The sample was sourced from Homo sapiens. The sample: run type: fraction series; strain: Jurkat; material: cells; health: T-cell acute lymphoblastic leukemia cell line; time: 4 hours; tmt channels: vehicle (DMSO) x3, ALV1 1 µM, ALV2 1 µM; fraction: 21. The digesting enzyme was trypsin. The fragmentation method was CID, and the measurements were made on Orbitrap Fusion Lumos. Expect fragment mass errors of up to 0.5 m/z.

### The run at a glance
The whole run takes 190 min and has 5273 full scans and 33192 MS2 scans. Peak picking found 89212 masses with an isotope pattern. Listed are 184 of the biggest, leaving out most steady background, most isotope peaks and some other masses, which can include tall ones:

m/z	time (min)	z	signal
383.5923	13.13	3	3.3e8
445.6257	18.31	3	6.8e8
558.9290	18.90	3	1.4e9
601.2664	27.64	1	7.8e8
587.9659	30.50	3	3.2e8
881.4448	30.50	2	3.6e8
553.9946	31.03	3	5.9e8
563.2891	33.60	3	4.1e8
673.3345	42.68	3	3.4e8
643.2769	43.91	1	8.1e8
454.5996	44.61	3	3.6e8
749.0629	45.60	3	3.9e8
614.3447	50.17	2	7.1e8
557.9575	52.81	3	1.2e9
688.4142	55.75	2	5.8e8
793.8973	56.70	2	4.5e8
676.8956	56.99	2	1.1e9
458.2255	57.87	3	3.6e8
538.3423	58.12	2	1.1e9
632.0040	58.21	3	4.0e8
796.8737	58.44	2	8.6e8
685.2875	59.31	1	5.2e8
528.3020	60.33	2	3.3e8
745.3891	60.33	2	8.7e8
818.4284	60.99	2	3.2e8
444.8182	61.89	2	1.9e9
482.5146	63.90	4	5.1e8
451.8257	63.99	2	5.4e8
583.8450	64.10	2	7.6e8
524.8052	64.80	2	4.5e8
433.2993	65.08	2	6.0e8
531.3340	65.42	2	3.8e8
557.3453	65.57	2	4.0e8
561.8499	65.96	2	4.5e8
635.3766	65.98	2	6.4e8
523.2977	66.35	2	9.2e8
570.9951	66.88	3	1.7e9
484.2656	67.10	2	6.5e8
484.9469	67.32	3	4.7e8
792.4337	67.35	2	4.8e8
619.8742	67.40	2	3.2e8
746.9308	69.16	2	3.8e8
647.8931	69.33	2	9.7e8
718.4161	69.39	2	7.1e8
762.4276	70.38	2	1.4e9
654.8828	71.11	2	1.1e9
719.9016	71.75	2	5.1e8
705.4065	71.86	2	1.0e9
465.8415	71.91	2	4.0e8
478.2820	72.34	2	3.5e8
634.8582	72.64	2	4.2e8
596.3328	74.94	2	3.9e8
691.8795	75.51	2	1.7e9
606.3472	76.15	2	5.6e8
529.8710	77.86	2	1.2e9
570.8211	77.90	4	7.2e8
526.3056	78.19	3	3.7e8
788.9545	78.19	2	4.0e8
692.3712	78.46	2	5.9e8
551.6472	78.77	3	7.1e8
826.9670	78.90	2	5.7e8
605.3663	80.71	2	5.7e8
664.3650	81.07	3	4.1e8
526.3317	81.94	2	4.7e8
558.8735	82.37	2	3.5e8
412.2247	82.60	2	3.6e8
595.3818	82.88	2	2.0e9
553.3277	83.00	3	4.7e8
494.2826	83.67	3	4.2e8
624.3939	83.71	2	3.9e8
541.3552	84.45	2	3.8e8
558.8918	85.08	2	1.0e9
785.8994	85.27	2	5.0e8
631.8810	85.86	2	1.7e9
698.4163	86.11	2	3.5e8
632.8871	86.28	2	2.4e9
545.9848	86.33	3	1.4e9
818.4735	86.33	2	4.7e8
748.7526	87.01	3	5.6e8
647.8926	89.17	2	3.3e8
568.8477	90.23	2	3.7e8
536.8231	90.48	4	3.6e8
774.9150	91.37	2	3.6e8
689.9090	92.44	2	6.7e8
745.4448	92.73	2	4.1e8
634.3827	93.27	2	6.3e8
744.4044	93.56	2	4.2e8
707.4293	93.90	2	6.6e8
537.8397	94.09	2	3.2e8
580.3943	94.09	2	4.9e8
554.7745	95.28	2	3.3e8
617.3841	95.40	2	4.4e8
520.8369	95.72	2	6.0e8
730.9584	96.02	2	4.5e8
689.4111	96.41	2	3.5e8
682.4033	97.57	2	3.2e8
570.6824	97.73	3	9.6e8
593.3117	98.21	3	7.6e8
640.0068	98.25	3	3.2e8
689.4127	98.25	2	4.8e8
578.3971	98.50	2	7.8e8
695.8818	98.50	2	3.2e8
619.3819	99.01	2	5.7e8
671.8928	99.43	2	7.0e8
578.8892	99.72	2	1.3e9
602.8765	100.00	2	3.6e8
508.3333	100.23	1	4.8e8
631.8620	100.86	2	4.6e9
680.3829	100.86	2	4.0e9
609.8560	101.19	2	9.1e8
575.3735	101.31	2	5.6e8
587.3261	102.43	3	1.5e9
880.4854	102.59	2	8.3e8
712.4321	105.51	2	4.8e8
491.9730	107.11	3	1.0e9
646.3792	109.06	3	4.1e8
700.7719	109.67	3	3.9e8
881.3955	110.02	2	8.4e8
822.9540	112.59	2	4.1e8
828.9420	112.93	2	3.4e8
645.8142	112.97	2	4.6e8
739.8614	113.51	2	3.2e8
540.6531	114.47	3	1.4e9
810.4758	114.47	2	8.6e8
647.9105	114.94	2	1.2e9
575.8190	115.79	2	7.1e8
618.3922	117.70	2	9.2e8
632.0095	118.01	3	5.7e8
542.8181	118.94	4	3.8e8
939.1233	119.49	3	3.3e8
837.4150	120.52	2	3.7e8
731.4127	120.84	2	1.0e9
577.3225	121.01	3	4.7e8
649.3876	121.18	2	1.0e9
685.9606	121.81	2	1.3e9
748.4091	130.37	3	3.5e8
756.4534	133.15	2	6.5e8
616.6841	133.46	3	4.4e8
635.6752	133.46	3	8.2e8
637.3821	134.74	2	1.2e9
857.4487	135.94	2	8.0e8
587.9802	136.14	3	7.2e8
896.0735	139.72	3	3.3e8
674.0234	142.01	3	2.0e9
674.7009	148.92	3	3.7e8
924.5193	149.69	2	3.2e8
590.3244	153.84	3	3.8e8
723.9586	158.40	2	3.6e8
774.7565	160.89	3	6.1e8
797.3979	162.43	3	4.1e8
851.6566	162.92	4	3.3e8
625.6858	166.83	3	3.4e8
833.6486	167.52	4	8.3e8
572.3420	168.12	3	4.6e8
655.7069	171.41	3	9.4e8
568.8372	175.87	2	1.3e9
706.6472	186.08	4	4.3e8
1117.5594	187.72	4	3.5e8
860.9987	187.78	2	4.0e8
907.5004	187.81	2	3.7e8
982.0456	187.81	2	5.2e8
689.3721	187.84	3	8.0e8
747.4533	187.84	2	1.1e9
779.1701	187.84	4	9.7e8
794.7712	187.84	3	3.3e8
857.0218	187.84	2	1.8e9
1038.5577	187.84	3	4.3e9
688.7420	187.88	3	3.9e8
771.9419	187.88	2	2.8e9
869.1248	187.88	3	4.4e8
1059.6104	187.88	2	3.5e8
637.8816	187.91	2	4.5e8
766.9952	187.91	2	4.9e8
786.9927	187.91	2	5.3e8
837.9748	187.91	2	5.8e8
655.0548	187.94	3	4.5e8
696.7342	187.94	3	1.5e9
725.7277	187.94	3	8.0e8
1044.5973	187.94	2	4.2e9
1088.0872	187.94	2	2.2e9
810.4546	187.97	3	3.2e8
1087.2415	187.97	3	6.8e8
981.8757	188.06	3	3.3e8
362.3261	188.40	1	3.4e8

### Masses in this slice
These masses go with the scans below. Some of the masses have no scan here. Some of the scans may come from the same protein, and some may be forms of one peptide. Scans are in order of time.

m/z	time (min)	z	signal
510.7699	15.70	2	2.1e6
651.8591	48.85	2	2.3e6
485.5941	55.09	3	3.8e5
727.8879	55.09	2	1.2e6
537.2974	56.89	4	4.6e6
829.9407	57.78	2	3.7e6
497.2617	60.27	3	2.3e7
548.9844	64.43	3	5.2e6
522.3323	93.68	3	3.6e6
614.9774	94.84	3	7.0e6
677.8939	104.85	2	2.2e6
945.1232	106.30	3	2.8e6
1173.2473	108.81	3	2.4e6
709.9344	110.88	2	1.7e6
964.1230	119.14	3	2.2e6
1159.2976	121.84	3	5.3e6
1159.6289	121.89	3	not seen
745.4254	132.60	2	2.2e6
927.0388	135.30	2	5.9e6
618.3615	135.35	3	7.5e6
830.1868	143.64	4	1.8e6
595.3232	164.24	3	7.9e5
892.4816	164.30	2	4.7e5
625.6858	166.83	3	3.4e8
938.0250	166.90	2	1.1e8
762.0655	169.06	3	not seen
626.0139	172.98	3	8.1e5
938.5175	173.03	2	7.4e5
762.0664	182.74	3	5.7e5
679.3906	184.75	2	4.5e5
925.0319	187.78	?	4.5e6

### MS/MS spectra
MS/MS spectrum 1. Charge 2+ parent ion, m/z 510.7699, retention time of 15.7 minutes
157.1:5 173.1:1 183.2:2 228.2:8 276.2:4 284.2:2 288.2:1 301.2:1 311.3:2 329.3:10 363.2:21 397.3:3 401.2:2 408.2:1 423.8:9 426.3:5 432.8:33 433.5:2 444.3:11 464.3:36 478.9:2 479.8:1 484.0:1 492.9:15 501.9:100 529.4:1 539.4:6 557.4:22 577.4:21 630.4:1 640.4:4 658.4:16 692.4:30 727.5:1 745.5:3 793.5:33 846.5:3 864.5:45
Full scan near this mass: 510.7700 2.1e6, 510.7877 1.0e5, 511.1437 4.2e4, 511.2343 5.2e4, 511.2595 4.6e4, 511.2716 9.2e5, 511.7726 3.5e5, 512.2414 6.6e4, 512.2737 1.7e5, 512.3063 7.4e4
Putative peptide: no confident match

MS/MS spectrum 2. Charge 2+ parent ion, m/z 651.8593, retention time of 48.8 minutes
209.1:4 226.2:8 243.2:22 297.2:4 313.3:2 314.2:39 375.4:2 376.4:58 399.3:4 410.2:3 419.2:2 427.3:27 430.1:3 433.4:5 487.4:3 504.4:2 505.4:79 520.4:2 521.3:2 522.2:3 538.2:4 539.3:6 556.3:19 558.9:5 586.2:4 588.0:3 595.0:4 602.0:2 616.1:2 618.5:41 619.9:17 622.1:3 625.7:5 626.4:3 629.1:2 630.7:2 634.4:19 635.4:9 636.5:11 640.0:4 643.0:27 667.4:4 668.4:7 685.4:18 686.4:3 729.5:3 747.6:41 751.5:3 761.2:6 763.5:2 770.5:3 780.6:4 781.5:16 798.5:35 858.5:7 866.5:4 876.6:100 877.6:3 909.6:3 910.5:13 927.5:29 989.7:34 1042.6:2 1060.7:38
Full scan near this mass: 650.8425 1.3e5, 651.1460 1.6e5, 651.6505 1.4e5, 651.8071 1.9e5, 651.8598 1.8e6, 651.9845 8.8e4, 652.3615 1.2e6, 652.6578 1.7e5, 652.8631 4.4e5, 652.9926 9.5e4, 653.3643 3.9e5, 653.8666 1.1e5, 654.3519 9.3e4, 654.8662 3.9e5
Putative peptide: NQAIEELEK(tmt) (0.99)
Source protein: Serine/threonine-protein kinase 26 (STK26, Q9P289)
Ion assignments: 226.2 [b2-NH3] | 243.2 [b2] | 297.2 [b3-NH3] | 314.2 [b3] | 376.4 [y1] | 399.3 [a4] | 410.2 [b4-NH3] | 427.3 [b4] | 487.4 [y2-H2O] | 505.4 [y2] | 538.2 [b5-H2O] | 539.3 [b5-NH3] | 556.3 [b5] | 595.0 [y8 2+] | 618.5 [y3] | 643.0 [p-H2O 2+] | 667.4 [b6-H2O] | 668.4 [b6-NH3] | 685.4 [b6] | 686.4 [b6 isotope] | 729.5 [y4-H2O] | 747.6 [y4] | 770.5 [a7] | 780.6 [b7-H2O] | 781.5 [b7-NH3] | 798.5 [b7] | 858.5 [y5-H2O] | 876.6 [y5] | 877.6 [y5 isotope] | 909.6 [b8-H2O] | 910.5 [b8-NH3] | 927.5 [b8] | 989.7 [y6] | 1042.6 [y7-H2O] | 1060.7 [y7]

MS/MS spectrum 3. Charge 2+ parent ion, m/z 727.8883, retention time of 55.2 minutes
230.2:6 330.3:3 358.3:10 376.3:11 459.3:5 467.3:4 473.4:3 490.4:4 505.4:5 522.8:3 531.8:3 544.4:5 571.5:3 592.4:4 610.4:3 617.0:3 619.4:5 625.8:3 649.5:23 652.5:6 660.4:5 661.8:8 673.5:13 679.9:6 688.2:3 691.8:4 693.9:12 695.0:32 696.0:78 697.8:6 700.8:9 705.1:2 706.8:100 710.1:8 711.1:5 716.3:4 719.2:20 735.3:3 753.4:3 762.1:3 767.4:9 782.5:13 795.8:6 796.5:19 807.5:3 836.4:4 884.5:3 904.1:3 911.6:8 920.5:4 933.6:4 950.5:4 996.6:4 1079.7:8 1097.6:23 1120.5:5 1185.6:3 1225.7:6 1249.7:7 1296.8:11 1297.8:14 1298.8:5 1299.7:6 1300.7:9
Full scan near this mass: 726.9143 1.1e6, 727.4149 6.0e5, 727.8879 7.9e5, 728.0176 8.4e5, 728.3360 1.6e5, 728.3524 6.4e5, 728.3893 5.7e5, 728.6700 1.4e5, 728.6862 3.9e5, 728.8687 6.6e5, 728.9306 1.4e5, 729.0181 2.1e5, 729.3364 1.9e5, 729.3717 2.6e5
Putative peptide: (tmt)-QWEYNEK(tmt) (0.99)
Source protein: Mediator of RNA polymerase II transcription subunit 12-like protein (MED12L, Q86YW9)
Ion assignments: 330.3 [a1] | 358.3 [b1] | 376.3 [y1] | 505.4 [y2] | 544.4 [b2] | 619.4 [y3] | 673.5 [b3] | 719.2 [p-H2O 2+] | 782.5 [y4] | 836.4 [b4] | 911.6 [y5] | 950.5 [b5] | 1097.6 [y6]

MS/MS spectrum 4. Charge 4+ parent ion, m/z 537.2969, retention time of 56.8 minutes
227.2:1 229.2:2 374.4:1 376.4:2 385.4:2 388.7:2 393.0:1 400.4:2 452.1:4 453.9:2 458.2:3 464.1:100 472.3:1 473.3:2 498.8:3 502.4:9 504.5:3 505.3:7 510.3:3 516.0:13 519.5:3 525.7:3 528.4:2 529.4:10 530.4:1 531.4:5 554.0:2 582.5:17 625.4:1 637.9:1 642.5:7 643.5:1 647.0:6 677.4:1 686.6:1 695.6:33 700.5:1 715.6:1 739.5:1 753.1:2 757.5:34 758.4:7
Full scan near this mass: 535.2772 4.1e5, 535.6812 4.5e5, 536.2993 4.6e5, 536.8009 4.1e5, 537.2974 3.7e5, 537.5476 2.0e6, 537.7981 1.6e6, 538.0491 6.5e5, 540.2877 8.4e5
Putative peptide: (tmt)-GLELDPEGSLHHQQK(tmt) (0.99)
Source protein: Integrin alpha-5 (ITGA5, P08648)
Ion assignments: 376.4 [y1] | 453.9 [y5 2+] | 464.1 [y10 3+] | 502.4 [y11 3+] | 504.5 [y2] | 510.3 [y6 2+] | 529.4 [b3] | 530.4 [b3 isotope] | 582.5 [y8 2+] | 642.5 [b4] | 643.5 [b4 isotope] | 647.0 [y9 2+] | 695.6 [y10 2+] | 753.1 [y11 2+] | 757.5 [b5] | 758.4 [b5 isotope]

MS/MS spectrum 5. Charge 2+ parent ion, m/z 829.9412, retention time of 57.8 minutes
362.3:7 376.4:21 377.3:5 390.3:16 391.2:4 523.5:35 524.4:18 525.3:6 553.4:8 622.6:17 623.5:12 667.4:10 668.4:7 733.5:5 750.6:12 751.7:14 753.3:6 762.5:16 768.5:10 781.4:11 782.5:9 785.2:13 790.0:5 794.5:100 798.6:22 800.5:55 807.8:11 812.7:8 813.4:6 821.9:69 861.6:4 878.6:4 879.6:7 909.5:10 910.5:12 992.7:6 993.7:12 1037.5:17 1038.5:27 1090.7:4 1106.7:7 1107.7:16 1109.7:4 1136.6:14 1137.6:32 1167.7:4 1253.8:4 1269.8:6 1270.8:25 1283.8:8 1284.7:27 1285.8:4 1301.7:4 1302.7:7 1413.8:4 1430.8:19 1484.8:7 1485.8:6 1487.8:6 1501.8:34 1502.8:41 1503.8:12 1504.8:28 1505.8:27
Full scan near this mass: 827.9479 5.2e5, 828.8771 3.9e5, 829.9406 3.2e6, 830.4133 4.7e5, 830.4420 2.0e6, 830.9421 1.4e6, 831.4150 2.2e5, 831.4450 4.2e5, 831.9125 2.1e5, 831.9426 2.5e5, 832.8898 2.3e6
Putative peptide: (tmt)-C(cam)YNNQQVFK(tmt) (0.99)
Source protein: Squalene synthase (FDFT1, P37268)
Ion assignments: 362.3 [a1] | 376.4 [y1] | 377.3 [y1 isotope] | 390.3 [b1] | 391.2 [b1 isotope] | 523.5 [y2] | 553.4 [b2] | 622.6 [y3] | 667.4 [b3] | 733.5 [y4-NH3] | 750.6 [y4] | 781.4 [b4] | 861.6 [y5-NH3] | 878.6 [y5] | 909.5 [b5] | 992.7 [y6] | 1037.5 [b6] | 1106.7 [y7] | 1136.6 [b7] | 1269.8 [y8] | 1283.8 [b8]

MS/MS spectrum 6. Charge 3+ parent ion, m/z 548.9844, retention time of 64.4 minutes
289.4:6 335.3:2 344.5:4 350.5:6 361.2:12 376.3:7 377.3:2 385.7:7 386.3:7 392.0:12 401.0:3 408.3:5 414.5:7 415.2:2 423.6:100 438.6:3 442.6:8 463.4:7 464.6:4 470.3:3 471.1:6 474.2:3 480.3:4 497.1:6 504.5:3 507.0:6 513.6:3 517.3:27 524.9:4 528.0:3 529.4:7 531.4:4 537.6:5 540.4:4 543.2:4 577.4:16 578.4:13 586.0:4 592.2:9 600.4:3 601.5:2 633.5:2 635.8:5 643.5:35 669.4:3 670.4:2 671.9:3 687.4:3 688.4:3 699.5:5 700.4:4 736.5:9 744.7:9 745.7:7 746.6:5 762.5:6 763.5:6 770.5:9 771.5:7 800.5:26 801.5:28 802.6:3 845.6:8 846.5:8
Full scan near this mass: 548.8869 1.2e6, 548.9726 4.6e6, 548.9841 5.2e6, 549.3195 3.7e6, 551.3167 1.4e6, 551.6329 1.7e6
Putative peptide: (tmt)-GEALVALGQPPHAR (0.90)
Source protein: Histone-lysine N-methyltransferase KMT5C (KMT5C, Q86Y97)
Ion assignments: 442.6 [b7 2+] | 480.3 [y4] | 577.4 [y5] | 600.4 [b4] | 699.5 [b5] | 762.5 [y7] | 770.5 [b6]

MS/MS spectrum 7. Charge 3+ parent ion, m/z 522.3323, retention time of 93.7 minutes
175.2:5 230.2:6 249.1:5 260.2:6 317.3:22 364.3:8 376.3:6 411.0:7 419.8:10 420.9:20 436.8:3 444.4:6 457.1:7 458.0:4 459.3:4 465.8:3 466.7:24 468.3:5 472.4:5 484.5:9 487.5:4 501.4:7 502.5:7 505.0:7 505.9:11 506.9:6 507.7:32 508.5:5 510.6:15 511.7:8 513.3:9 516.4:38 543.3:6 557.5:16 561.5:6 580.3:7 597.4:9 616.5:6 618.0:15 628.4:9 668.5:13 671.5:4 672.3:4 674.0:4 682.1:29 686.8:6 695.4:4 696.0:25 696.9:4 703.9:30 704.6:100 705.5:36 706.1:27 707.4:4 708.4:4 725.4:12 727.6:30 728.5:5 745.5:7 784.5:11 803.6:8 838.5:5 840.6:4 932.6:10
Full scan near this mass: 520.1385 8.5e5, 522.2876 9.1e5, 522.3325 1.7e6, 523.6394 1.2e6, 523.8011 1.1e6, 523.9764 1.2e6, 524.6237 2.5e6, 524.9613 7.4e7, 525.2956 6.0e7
Putative peptide: (tmt)-TIIFVETK(tmt)R (0.99)
Source protein: Probable ATP-dependent RNA helicase DDX17 (DDX17, Q92841)
Ion assignments: 175.2 [y1] | 317.3 [y3 2+] | 444.4 [b2] | 466.7 [b6 2+] | 505.0 [y6 2+] | 516.4 [p-H2O 3+] | 557.5 [b3] | 561.5 [y7 2+] | 616.5 [y3-NH3] | 618.0 [y8 2+] | 696.0 [b8 2+] | 704.6 [b4] | 705.5 [b4 isotope] | 803.6 [b5] | 932.6 [b6]

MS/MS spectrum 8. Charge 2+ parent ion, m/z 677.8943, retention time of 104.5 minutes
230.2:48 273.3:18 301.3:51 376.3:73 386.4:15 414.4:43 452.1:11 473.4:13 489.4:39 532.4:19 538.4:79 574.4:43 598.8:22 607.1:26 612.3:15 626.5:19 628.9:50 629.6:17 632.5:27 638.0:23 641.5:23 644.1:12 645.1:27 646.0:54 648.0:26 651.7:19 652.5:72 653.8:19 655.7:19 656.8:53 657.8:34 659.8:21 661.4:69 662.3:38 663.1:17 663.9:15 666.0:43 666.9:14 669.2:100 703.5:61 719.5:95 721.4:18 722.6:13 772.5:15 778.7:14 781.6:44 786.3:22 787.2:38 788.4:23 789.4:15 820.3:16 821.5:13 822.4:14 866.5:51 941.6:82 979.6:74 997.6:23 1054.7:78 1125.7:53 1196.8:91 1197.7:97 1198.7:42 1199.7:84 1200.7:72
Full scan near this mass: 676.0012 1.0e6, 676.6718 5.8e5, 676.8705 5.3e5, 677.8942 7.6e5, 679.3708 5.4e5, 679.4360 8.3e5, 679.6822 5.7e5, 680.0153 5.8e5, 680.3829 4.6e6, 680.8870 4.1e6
Putative peptide: (tmt)-ALC(cam)EYLK(tmt) (0.99)
Source protein: Condensin complex subunit 3 (NCAPG, Q9BPX3)
Ion assignments: 273.3 [a1] | 301.3 [b1] | 376.3 [y1] | 386.4 [a2] | 414.4 [b2] | 489.4 [y2] | 574.4 [b3] | 652.5 [y3] | 669.2 [p-H2O 2+] | 703.5 [b4] | 781.6 [y4] | 866.5 [b5] | 941.6 [y5] | 979.6 [b6] | 1054.7 [y6]

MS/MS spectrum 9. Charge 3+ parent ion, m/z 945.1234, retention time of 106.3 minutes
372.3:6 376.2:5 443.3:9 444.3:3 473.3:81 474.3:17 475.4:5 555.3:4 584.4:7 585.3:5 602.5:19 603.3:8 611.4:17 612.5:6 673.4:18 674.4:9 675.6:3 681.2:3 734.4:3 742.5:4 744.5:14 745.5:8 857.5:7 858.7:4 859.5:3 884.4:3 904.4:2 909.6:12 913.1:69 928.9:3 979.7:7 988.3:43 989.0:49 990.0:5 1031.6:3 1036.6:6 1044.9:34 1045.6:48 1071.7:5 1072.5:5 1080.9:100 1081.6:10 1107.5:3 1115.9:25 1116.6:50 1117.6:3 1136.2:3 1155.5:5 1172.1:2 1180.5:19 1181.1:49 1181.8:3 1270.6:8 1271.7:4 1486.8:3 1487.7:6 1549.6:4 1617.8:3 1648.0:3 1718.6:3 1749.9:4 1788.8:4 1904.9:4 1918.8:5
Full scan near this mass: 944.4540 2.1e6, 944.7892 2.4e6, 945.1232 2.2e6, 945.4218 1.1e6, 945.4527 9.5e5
Putative peptide: unassigned

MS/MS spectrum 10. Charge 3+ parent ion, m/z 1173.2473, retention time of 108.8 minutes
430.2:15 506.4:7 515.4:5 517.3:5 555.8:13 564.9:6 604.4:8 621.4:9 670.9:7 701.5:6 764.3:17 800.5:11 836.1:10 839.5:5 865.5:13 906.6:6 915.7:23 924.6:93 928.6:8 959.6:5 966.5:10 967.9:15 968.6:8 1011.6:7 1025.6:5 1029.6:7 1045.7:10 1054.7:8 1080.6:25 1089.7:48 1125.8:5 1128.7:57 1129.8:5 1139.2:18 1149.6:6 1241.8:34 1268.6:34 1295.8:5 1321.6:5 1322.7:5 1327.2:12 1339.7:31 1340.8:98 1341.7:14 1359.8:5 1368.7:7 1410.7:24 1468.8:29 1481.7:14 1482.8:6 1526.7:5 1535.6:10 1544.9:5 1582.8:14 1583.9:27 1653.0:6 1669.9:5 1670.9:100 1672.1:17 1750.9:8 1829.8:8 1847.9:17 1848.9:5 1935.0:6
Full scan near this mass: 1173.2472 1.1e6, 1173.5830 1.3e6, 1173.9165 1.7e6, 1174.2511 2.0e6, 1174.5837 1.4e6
Putative peptide: (tmt)-TPSGEVQTVLVQDSPPATAAATSNTTC(cam)SSPASR (0.99)
Source protein: Transcription factor Sp2 (SP2, Q02086)
Ion assignments: 430.2 [y4] | 515.4 [b3] | 517.3 [y5] | 564.9 [b9 2+] | 604.4 [y6] | 621.4 [b10 2+] | 701.5 [b5] | 764.3 [y7] | 800.5 [b6] | 836.1 [b14 2+] | 865.5 [y8] | 915.7 [y19-H2O 2+] | 924.6 [y19 2+] | 928.6 [b7] | 966.5 [y9] | 967.9 [y20 2+] | 1011.6 [b8-H2O] | 1025.6 [y21 2+] | 1029.6 [b8] | 1045.7 [b19-H2O 2+] | 1054.7 [b19 2+] | 1080.6 [y10] | 1089.7 [y22 2+] | 1125.8 [b21 2+] | 1128.7 [b9] | 1129.8 [b9 isotope] | 1139.2 [y23 2+] | 1149.6 [y11-H2O] | 1241.8 [b10] | 1268.6 [y12] | 1295.8 [y26 2+] | 1321.6 [y13-H2O] | 1327.2 [b25 2+] | 1339.7 [y13] | 1340.8 [b11] | 1341.7 [b11 isotope] | 1359.8 [y27 2+] | 1368.7 [b26-H2O 2+] | 1410.7 [y14] | 1468.8 [b12] | 1481.7 [y15] | 1482.8 [y15 isotope] | 1544.9 [b29 2+] | 1582.8 [y16] | 1583.9 [b13] | 1653.0 [b14-H2O] | 1670.9 [b14] | 1672.1 [b14 isotope] | 1750.9 [y18] | 1829.8 [y19-H2O] | 1847.9 [y19] | 1848.9 [y19 isotope] | 1935.0 [y20]

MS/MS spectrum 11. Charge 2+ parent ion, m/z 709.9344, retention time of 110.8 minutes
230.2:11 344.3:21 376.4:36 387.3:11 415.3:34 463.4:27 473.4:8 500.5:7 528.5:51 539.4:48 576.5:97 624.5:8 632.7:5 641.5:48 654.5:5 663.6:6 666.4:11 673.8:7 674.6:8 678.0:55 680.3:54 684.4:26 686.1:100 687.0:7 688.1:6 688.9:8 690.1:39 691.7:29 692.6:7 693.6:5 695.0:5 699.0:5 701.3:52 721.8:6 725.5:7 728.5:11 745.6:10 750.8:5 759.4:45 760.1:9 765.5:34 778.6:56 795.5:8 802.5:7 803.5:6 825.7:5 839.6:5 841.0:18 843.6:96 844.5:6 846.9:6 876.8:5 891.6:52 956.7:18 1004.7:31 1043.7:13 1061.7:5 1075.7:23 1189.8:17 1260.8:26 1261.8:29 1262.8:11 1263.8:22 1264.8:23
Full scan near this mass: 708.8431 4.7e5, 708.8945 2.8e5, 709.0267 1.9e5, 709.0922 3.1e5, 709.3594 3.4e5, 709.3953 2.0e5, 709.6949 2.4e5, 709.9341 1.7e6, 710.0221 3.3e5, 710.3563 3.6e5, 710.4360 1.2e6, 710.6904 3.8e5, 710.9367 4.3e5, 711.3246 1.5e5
Putative peptide: (tmt)-NALLSDISK(tmt) (0.99)
Source protein: WAS/WASL-interacting protein family member 1 (WIPF1, O43516)
Ion assignments: 344.3 [b1] | 376.4 [y1] | 387.3 [a2] | 415.3 [b2] | 463.4 [y2] | 500.5 [a3] | 528.5 [b3] | 576.5 [y3] | 624.5 [b4-NH3] | 641.5 [b4] | 691.7 [y4] | 692.6 [y4 isotope] | 701.3 [p-H2O 2+] | 728.5 [b5] | 778.6 [y5] | 825.7 [b6-H2O] | 843.6 [b6] | 844.5 [b6 isotope] | 891.6 [y6] | 956.7 [b7] | 1004.7 [y7] | 1043.7 [b8] | 1075.7 [y8]

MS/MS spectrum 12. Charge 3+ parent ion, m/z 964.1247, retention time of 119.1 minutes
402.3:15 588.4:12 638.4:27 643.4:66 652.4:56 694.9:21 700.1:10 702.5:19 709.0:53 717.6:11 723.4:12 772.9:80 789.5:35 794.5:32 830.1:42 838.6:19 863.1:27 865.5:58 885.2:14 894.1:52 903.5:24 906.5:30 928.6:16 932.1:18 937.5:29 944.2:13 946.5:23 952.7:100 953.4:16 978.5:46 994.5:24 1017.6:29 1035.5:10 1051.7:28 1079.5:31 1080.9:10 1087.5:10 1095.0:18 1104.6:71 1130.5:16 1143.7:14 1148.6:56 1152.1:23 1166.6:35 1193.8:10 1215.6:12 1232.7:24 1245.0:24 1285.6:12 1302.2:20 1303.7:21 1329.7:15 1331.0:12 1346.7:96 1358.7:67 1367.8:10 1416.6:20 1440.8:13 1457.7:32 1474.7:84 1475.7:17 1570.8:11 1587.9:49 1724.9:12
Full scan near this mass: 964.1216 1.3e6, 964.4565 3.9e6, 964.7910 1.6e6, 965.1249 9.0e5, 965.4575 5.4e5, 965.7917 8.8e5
Putative peptide: (tmt)-DC(cam)SMAALTSHLQNQSNNSNWNLR (0.99)
Source protein: Methyl-CpG-binding domain protein 4 (MBD4, O95243)
Ion assignments: 402.3 [y3] | 588.4 [y4] | 638.4 [y16 3+] | 652.4 [b10 2+] | 700.1 [b11-H2O 2+ or y18 3+] | 702.5 [y5] | 709.0 [b11 2+] | 723.4 [b4] | 772.9 [b12 2+] | 789.5 [y6] | 794.5 [y13 2+ or b5] | 830.1 [b13 2+] | 863.1 [y14 2+] | 865.5 [b6] | 885.2 [b14-H2O 2+] | 894.1 [b14 2+] | 903.5 [y7] | 906.5 [y15 2+] | 928.6 [b15-H2O 2+] | 937.5 [b15 2+] | 978.5 [b7] | 994.5 [b16 2+] | 1017.6 [y8] | 1051.7 [b17 2+] | 1079.5 [b8] | 1087.5 [y9-NH3] | 1095.0 [b18 2+] | 1104.6 [y9] | 1148.6 [b9-H2O] | 1152.1 [b19 2+] | 1166.6 [b9] | 1193.8 [y21 2+] | 1215.6 [y10-NH3] | 1232.7 [y10] | 1245.0 [b20 2+] | 1285.6 [b10-H2O] | 1302.2 [b21 2+] | 1303.7 [b10] | 1329.7 [y11-NH3] | 1346.7 [y11] | 1358.7 [b22 2+] | 1416.6 [b11] | 1474.7 [y12] | 1475.7 [y12 isotope] | 1587.9 [y13] | 1724.9 [y14]

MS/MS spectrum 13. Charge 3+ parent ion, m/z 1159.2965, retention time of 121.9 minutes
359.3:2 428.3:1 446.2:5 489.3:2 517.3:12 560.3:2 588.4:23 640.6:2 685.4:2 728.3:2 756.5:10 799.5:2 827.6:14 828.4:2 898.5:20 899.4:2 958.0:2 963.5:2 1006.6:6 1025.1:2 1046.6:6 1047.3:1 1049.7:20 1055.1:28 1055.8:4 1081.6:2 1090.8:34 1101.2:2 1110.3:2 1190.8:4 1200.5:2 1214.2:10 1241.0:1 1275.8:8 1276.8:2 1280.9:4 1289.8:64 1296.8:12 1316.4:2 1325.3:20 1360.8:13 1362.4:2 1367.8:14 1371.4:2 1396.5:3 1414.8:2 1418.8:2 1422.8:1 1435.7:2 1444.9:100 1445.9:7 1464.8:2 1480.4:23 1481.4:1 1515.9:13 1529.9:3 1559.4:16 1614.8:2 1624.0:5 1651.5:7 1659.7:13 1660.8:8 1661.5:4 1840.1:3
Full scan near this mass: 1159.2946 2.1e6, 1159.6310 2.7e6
Putative peptide: (tmt)-ESAAPAAAPTAEAPPPSVVTRPEPQALPSPAIR (0.99)
Source protein: Probable ATP-dependent RNA helicase DDX17 (DDX17, Q92841)
Ion assignments: 446.2 [b2] | 489.3 [a3] | 517.3 [b3] | 560.3 [a4] | 588.4 [b4] | 685.4 [b5] | 756.5 [b6] | 799.5 [a7] | 827.6 [b7] | 828.4 [b7 isotope] | 898.5 [b8] | 899.4 [b8 isotope] | 1006.6 [y19 2+] | 1049.7 [y10] | 1055.1 [y20 2+] | 1090.8 [y21 2+] | 1190.8 [y23 2+] | 1214.2 [b23 2+] | 1275.8 [y12] | 1276.8 [y12 isotope] | 1280.9 [y25-H2O 2+] | 1289.8 [y25 2+] | 1296.8 [b12] | 1325.3 [y26 2+] | 1360.8 [y27 2+] | 1367.8 [b13] | 1396.5 [y28 2+] | 1444.9 [y29 2+] | 1480.4 [y30 2+] | 1515.9 [y31 2+ or y14-NH3] | 1559.4 [y32 2+ or b30 2+] | 1651.5 [b32 2+]

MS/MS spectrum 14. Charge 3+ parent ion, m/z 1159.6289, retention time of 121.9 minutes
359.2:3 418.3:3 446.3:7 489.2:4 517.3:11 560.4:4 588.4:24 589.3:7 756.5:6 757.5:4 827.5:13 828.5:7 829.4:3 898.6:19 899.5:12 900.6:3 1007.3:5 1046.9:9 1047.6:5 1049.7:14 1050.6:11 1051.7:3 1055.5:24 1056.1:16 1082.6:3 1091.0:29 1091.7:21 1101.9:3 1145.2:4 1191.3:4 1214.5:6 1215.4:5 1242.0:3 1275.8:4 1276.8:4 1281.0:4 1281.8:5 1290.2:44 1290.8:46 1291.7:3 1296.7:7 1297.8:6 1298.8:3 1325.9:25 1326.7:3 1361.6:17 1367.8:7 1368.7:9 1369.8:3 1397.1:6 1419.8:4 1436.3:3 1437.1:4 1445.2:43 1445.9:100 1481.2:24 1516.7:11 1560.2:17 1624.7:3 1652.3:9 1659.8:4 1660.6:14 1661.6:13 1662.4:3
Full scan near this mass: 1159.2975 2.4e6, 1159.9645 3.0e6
Relative to scan 13, the neutral mass is about 1.00 Da heavier. Recurring here: that scan's b8, b12, b13, y20 2+, y21 2+, y23 2+, y25 2+ and y29 2+.
Putative peptide: (tmt)-ESAAPAAAPTAEAPPPSVVTRPEPQ(deam)ALPSPAIR (0.65)
Source protein: Probable ATP-dependent RNA helicase DDX17 (DDX17, Q92841), if the peptide is right
Ion assignments: 418.3 [a2] | 446.3 [b2] | 489.2 [a3] | 517.3 [b3] | 560.4 [a4] | 588.4 [b4] | 589.3 [b4 isotope] | 756.5 [b6] | 827.5 [b7] | 828.5 [b7 isotope] | 898.6 [b8] | 899.5 [b8 isotope] | 1007.3 [y19 2+] | 1046.9 [y20-H2O 2+] | 1050.6 [y10] | 1051.7 [y10 isotope] | 1055.5 [y20 2+] | 1091.0 [y21 2+] | 1191.3 [y23 2+] | 1242.0 [y24 2+] | 1290.2 [y25 2+] | 1296.7 [b12] | 1297.8 [b12 isotope] | 1325.9 [y26 2+] | 1361.6 [y27 2+] | 1367.8 [b13] | 1397.1 [y28 2+] | 1436.3 [y29-H2O 2+] | 1445.2 [y29 2+] | 1481.2 [y30 2+] | 1516.7 [y31 2+ or y14-NH3] | 1560.2 [y32 2+ or b30 2+] | 1652.3 [b32 2+]

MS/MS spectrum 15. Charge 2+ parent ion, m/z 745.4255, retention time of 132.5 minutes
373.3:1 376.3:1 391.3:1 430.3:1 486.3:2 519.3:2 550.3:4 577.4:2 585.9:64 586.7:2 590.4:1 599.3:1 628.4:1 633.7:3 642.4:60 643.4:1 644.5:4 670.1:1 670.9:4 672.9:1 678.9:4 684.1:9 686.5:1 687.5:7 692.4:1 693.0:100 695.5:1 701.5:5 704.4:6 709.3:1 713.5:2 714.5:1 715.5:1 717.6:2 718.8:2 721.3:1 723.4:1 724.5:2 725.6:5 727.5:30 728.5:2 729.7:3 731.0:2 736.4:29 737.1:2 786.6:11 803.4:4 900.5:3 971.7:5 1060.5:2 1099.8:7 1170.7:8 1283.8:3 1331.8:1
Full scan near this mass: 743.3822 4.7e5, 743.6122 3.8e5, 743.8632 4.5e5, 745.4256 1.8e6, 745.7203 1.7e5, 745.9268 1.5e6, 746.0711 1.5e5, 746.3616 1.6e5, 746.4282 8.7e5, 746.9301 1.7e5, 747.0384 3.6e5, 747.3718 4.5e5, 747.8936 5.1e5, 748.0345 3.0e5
Putative peptide: (tmt)-SLTGVVNAQALTS (0.99)
Source protein: D-3-phosphoglycerate dehydrogenase (PHGDH, O43175)
Ion assignments: 687.5 [b5] | 704.4 [y7] | 736.4 [p-H2O 2+] | 786.6 [b6] | 803.4 [y8] | 900.5 [b7] | 971.7 [b8] | 1099.8 [b9] | 1170.7 [b10] | 1283.8 [b11]

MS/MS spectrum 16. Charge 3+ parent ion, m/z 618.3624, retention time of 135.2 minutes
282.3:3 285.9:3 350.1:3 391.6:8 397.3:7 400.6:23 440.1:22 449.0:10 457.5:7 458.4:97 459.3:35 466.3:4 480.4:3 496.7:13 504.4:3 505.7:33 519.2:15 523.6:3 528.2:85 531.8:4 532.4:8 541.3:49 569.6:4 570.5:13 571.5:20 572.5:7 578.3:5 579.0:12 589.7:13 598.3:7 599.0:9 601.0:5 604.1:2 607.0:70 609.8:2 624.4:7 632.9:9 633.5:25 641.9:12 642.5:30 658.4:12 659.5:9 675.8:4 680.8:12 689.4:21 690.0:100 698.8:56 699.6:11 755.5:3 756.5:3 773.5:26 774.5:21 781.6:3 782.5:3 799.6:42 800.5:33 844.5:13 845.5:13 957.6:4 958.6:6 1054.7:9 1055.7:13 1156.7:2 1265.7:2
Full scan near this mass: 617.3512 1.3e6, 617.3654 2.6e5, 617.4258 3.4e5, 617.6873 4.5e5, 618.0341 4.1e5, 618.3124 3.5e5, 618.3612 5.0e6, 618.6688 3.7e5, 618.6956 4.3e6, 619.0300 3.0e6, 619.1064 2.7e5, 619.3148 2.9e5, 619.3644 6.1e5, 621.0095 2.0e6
Putative peptide: (tmt)-QVIQTPLADSLPVSR (0.99)
Source protein: Myotubularin-related protein 5 (SBF1, O95248)
Ion assignments: 449.0 [b6 2+] | 457.5 [b2] | 458.4 [y4] | 459.3 [y4 isotope] | 496.7 [b7-H2O 2+] | 505.7 [b7 2+] | 528.2 [y10 2+] | 541.3 [b8 2+] | 570.5 [b3] | 571.5 [y5] | 572.5 [y5 isotope] | 578.3 [y11 2+] | 589.7 [b9-H2O 2+] | 632.9 [b10-H2O 2+] | 641.9 [b10 2+] | 658.4 [y6] | 689.4 [b11-H2O 2+] | 698.8 [b11 2+ or y13 2+] | 755.5 [y7-H2O] | 773.5 [y7] | 781.6 [b5-H2O] | 799.6 [b5] | 844.5 [y8] | 957.6 [y9] | 1054.7 [y10]

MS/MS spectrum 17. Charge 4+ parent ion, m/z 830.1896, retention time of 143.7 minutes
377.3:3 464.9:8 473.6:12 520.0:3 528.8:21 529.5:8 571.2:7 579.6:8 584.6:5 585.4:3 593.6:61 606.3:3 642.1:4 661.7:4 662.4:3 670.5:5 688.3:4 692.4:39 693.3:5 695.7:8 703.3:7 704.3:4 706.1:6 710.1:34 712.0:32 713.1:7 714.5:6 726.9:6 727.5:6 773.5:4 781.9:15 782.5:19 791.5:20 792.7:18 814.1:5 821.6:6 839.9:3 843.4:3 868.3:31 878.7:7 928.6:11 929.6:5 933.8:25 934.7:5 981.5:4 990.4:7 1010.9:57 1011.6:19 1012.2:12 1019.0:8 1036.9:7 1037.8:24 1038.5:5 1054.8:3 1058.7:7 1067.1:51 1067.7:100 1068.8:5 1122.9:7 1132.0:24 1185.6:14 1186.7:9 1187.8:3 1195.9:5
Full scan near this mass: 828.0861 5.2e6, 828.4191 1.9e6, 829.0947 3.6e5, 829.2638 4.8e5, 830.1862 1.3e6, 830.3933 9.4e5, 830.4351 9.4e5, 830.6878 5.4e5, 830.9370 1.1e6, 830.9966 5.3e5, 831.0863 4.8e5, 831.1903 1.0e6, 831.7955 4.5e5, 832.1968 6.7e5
Putative peptide: (tmt)-FLATEHQEPGLMGDGMYNQVRPQIK(tmt) (0.90)
Source protein: Transcription regulator protein BACH2 (BACH2, Q9BYV9)
Ion assignments: 377.3 [b1] | 464.9 [b6 2+] | 528.8 [b7 2+] | 593.6 [b8 2+] | 712.0 [y17 3+] | 714.5 [y4] | 773.5 [b5-H2O] | 781.9 [y11 2+] | 791.5 [b5] | 868.3 [y13 2+] | 878.7 [b14 2+] | 928.6 [b6] | 929.6 [b6 isotope] | 933.8 [y14 2+] | 1019.0 [y16 2+] | 1038.5 [b7-H2O] | 1067.1 [y17 2+] | 1132.0 [y18 2+] | 1185.6 [b8] | 1186.7 [b8 isotope] | 1195.9 [y19 2+]

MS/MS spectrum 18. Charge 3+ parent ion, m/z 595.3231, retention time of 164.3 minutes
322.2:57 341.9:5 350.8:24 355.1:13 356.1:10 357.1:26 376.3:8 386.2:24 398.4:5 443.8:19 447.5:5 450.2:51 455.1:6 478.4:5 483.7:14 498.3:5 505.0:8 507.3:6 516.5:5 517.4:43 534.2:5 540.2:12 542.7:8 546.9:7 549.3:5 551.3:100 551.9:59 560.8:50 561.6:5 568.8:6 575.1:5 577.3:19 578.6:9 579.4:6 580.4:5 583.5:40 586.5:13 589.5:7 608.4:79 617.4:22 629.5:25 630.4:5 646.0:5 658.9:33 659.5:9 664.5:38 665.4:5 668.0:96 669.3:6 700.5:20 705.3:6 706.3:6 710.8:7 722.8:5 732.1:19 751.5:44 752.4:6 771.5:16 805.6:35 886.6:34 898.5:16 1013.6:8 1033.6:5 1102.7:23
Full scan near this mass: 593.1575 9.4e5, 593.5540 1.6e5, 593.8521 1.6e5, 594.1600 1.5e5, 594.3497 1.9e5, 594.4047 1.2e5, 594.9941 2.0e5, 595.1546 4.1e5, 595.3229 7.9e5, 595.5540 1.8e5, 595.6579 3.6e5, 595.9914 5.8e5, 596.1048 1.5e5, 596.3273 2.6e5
Putative peptide: (tmt)-QASLAADFSITQFR (0.99)
Source protein: Probable phospholipid-transporting ATPase IIB (ATP9B, O43861)
Ion assignments: 322.2 [y2] | 350.8 [b5 2+] | 376.3 [y6 2+] | 443.8 [b7 2+] | 450.2 [y3 or y7 2+] | 507.3 [y8 2+] | 516.5 [b3] | 517.4 [b8 2+] | 542.7 [y9 2+] | 551.3 [y4] | 551.9 [b9-H2O 2+] | 560.8 [b9 2+] | 578.6 [y10 2+] | 608.4 [b10-H2O 2+] | 617.4 [b10 2+] | 629.5 [b4] | 630.4 [b4 isotope] | 658.9 [b11-H2O 2+] | 664.5 [y5] | 665.4 [y5 isotope] | 668.0 [b11 2+] | 700.5 [b5] | 732.1 [b12 2+] | 751.5 [y6] | 752.4 [y6 isotope] | 771.5 [b6] | 805.6 [b13 2+] | 886.6 [b7] | 898.5 [y7] | 1013.6 [y8] | 1033.6 [b8] | 1102.7 [b9-H2O]

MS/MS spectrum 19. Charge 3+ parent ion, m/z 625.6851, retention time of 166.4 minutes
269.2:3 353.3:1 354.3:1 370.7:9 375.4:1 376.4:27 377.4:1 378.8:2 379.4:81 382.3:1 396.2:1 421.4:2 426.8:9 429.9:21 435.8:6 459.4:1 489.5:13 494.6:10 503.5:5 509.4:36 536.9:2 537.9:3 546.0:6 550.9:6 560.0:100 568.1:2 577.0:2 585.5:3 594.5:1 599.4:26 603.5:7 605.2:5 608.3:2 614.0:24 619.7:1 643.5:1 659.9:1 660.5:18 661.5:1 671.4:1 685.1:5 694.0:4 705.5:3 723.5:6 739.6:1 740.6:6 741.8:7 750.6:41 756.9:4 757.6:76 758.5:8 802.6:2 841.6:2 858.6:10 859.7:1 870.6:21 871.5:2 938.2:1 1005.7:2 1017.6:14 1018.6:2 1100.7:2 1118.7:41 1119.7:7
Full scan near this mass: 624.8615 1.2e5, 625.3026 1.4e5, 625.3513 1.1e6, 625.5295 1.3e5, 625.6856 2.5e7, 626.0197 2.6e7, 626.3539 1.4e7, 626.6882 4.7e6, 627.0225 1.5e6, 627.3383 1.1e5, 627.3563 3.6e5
Putative peptide: (tmt)-GTAYTFFTPGNLK(tmt) (0.99)
Source protein: Probable ATP-dependent RNA helicase DDX17 (DDX17, Q92841)
Ion assignments: 376.4 [y1] | 377.4 [y1 isotope] | 379.4 [y5 2+] | 426.8 [b6-H2O 2+] | 429.9 [y6 2+] | 435.8 [b6 2+] | 489.5 [y2] | 494.6 [y7-H2O 2+] | 503.5 [y7 2+] | 509.4 [b7 2+] | 550.9 [b8-H2O 2+] | 560.0 [b8 2+] | 568.1 [y8-H2O 2+] | 585.5 [y3-H2O] | 599.4 [b9-H2O 2+] | 603.5 [y3] | 660.5 [y4] | 661.5 [y4 isotope] | 685.1 [b11-H2O 2+] | 694.0 [b11 2+] | 705.5 [b5-H2O] | 723.5 [b5] | 740.6 [y5-NH3] | 750.6 [b12 2+] | 757.6 [y5] | 758.5 [y5 isotope] | 858.6 [y6] | 859.7 [y6 isotope] | 870.6 [b6] | 871.5 [b6 isotope] | 1005.7 [y7] | 1017.6 [b7] | 1018.6 [b7 isotope] | 1118.7 [b8] | 1119.7 [b8 isotope]

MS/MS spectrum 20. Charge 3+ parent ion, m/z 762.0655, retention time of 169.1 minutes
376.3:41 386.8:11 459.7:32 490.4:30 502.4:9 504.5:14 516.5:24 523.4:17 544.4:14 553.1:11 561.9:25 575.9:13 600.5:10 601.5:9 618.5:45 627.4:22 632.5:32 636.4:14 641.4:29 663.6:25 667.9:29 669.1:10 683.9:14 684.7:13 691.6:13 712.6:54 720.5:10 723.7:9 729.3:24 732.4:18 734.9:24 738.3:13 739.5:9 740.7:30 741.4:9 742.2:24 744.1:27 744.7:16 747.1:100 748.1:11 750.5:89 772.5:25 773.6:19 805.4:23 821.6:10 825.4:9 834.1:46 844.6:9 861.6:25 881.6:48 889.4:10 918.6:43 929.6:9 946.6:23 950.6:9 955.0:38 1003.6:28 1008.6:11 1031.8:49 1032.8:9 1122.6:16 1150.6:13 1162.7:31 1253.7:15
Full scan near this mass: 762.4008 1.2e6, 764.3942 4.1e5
Putative peptide: (tmt)-QSVFNIIMNM(ox)NEQNK(tmt) (0.98)
Source protein: Phosphatidylinositol-3,5-bisphosphate 3-phosphatase MTMR6 (MTMR6, Q9Y217)
Ion assignments: 376.3 [y1] | 490.4 [y2] | 516.5 [a3 or b7 2+] | 544.4 [b3] | 561.9 [y7 2+] | 600.5 [y3-H2O] | 618.5 [y3] | 627.4 [y8 2+] | 683.9 [y9 2+] | 712.6 [b10 2+] | 740.7 [y10 2+] | 805.4 [b5] | 834.1 [b12 2+] | 861.6 [y5] | 918.6 [b6] | 955.0 [b14 2+] | 1008.6 [y6] | 1031.8 [b7] | 1032.8 [b7 isotope] | 1122.6 [y7] | 1162.7 [b8] | 1253.7 [y8]

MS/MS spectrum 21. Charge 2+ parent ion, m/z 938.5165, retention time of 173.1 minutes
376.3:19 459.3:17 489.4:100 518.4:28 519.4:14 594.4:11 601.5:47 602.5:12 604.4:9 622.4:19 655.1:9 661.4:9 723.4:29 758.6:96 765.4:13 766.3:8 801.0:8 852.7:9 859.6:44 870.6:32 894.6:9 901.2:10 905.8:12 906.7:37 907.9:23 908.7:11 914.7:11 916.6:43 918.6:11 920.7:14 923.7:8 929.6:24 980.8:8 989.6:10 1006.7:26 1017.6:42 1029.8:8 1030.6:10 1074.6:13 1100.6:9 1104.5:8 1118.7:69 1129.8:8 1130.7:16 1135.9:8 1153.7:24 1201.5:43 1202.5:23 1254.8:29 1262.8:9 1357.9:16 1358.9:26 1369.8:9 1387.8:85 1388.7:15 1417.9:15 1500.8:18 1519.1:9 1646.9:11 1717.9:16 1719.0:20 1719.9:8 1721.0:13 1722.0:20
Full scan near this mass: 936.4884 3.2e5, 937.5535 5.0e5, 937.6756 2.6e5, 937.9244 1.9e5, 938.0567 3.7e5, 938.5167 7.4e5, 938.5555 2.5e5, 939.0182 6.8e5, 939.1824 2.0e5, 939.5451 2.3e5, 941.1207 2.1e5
Against scan 19, the neutral mass is about 0.98 Da heavier. Recurring here: that scan's b5, b6, b7, b8, y1 and y2.
Putative peptide: (tmt)-GTAYTFFTPGN(deam)LK(tmt) (0.99)
Source protein: Probable ATP-dependent RNA helicase DDX17 (DDX17, Q92841)
Ion assignments: 376.3 [y1] | 459.3 [b3] | 489.4 [y2] | 594.4 [a4] | 604.4 [b4-H2O or y3] | 622.4 [b4] | 661.4 [y4] | 723.4 [b5] | 758.6 [y5] | 859.6 [y6] | 870.6 [b6] | 929.6 [p-H2O 2+] | 989.6 [y7-NH3 or a7] | 1006.7 [y7] | 1017.6 [b7] | 1100.6 [b8-H2O] | 1118.7 [b8] | 1135.9 [y8-H2O] | 1153.7 [y8] | 1254.8 [y9] | 1369.8 [b11-H2O] | 1387.8 [b11] | 1388.7 [b11 isotope] | 1417.9 [y10] | 1500.8 [b12]

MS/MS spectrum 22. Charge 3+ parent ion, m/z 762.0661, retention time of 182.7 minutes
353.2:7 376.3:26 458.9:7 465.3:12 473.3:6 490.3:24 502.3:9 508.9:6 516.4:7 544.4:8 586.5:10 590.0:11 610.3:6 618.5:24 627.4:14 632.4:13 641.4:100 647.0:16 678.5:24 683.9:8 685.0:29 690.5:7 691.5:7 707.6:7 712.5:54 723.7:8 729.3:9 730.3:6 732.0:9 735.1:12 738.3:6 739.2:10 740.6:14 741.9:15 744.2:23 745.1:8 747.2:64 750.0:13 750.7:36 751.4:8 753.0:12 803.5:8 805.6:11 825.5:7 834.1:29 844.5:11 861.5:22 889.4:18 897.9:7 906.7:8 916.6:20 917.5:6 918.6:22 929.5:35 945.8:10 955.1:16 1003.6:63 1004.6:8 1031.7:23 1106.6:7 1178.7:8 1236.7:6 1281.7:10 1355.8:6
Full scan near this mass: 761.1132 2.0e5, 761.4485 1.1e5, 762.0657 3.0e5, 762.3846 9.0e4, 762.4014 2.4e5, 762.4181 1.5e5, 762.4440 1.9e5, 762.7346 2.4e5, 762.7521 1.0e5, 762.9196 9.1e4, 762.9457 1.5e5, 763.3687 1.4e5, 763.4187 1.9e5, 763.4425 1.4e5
The same precursor as scan 20, but 14 min later. A modification may sit on another residue here, which would move the fragments between the two sites. Recurring here: that scan's b12 2+, y1, y2, y3, y5, y8 2+, y9 2+ and y10 2+.
Putative peptide: (tmt)-QSVFNIIM(ox)NMNEQNK(tmt) (0.99)
Source protein: Phosphatidylinositol-3,5-bisphosphate 3-phosphatase MTMR6 (MTMR6, Q9Y217)
Ion assignments: 376.3 [y1] | 473.3 [y2-NH3] | 490.3 [y2] | 544.4 [b3] | 590.0 [b8 2+] | 618.5 [y3] | 627.4 [y8 2+] | 647.0 [b9 2+] | 683.9 [y9 2+] | 712.5 [b10 2+] | 740.6 [y10 2+] | 805.6 [b5] | 834.1 [b12 2+] | 844.5 [y5-NH3] | 861.5 [y5] | 897.9 [b13 2+] | 918.6 [b6] | 955.1 [b14 2+ or y14-H2O 2+] | 1031.7 [b7] | 1106.6 [y7] | 1178.7 [b8]

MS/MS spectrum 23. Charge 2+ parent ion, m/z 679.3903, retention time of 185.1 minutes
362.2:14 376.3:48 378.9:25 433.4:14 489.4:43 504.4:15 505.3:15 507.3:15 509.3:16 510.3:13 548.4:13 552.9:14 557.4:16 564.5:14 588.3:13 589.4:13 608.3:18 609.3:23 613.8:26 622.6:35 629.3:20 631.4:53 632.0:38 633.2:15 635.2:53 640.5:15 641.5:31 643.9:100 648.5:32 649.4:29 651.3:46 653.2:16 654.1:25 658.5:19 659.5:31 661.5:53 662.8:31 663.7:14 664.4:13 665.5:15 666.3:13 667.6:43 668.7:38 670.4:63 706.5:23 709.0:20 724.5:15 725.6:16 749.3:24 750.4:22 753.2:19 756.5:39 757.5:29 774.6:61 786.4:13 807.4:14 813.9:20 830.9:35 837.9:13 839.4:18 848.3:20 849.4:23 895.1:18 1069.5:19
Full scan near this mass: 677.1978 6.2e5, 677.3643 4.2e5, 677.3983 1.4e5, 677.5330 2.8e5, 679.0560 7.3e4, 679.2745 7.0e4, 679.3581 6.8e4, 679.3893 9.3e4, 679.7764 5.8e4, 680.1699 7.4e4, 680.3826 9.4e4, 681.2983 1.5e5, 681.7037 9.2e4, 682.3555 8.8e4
Putative peptide: no confident match

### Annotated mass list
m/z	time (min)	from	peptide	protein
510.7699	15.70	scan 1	not assigned	-
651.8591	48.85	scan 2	NQAIEELEK(tmt)	STK26
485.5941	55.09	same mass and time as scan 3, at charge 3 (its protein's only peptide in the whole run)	(tmt)-QWEYNEK(tmt)	MED12L (rests on one peptide)
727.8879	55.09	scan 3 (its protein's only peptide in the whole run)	(tmt)-QWEYNEK(tmt)	MED12L (rests on one peptide)
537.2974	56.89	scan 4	(tmt)-GLELDPEGSLHHQQK(tmt)	ITGA5
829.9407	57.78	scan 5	(tmt)-C(cam)YNNQQVFK(tmt)	FDFT1
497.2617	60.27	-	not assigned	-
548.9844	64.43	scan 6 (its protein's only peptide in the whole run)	(tmt)-GEALVALGQPPHAR	KMT5C (rests on one peptide)
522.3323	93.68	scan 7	(tmt)-TIIFVETK(tmt)R	DDX17
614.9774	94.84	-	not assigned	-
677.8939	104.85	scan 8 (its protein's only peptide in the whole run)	(tmt)-ALC(cam)EYLK(tmt)	NCAPG (rests on one peptide)
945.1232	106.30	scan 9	not assigned	-
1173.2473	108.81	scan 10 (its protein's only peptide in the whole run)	(tmt)-TPSGEVQTVLVQDSPPATAAATSNTTC(cam)SSPASR	SP2 (rests on one peptide)
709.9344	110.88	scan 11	(tmt)-NALLSDISK(tmt)	WIPF1
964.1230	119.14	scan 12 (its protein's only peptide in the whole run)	(tmt)-DC(cam)SMAALTSHLQNQSNNSNWNLR	MBD4 (rests on one peptide)
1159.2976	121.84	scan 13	(tmt)-ESAAPAAAPTAEAPPPSVVTRPEPQALPSPAIR	DDX17
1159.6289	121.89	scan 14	(tmt)-ESAAPAAAPTAEAPPPSVVTRPEPQ(deam)ALPSPAIR (uncertain)	DDX17, if the peptide is right
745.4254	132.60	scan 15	(tmt)-SLTGVVNAQALTS	PHGDH
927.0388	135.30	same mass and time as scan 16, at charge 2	(tmt)-QVIQTPLADSLPVSR	SBF1
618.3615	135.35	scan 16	(tmt)-QVIQTPLADSLPVSR	SBF1
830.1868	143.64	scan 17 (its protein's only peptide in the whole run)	(tmt)-FLATEHQEPGLMGDGMYNQVRPQIK(tmt)	BACH2 (rests on one peptide)
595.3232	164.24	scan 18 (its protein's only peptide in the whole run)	(tmt)-QASLAADFSITQFR	ATP9B (rests on one peptide)
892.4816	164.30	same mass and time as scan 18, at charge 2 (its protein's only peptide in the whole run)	(tmt)-QASLAADFSITQFR	ATP9B (rests on one peptide)
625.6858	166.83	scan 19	(tmt)-GTAYTFFTPGNLK(tmt)	DDX17
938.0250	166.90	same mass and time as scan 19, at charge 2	(tmt)-GTAYTFFTPGNLK(tmt)	DDX17
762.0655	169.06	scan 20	(tmt)-QSVFNIIMNM(ox)NEQNK(tmt)	MTMR6
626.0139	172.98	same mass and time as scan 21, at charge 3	(tmt)-GTAYTFFTPGN(deam)LK(tmt)	DDX17
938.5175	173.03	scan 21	(tmt)-GTAYTFFTPGN(deam)LK(tmt)	DDX17
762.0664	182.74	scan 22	(tmt)-QSVFNIIM(ox)NMNEQNK(tmt)	MTMR6
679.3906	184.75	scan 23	not assigned	-
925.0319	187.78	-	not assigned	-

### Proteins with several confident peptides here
- Scans 7, 13, 19 and 21: 3 peptides of Probable ATP-dependent RNA helicase DDX17 (DDX17, Q92841). These scans cover residues 36-68, 421-429 and 516-528 of its 729 residues. Scan 14 may belong here too.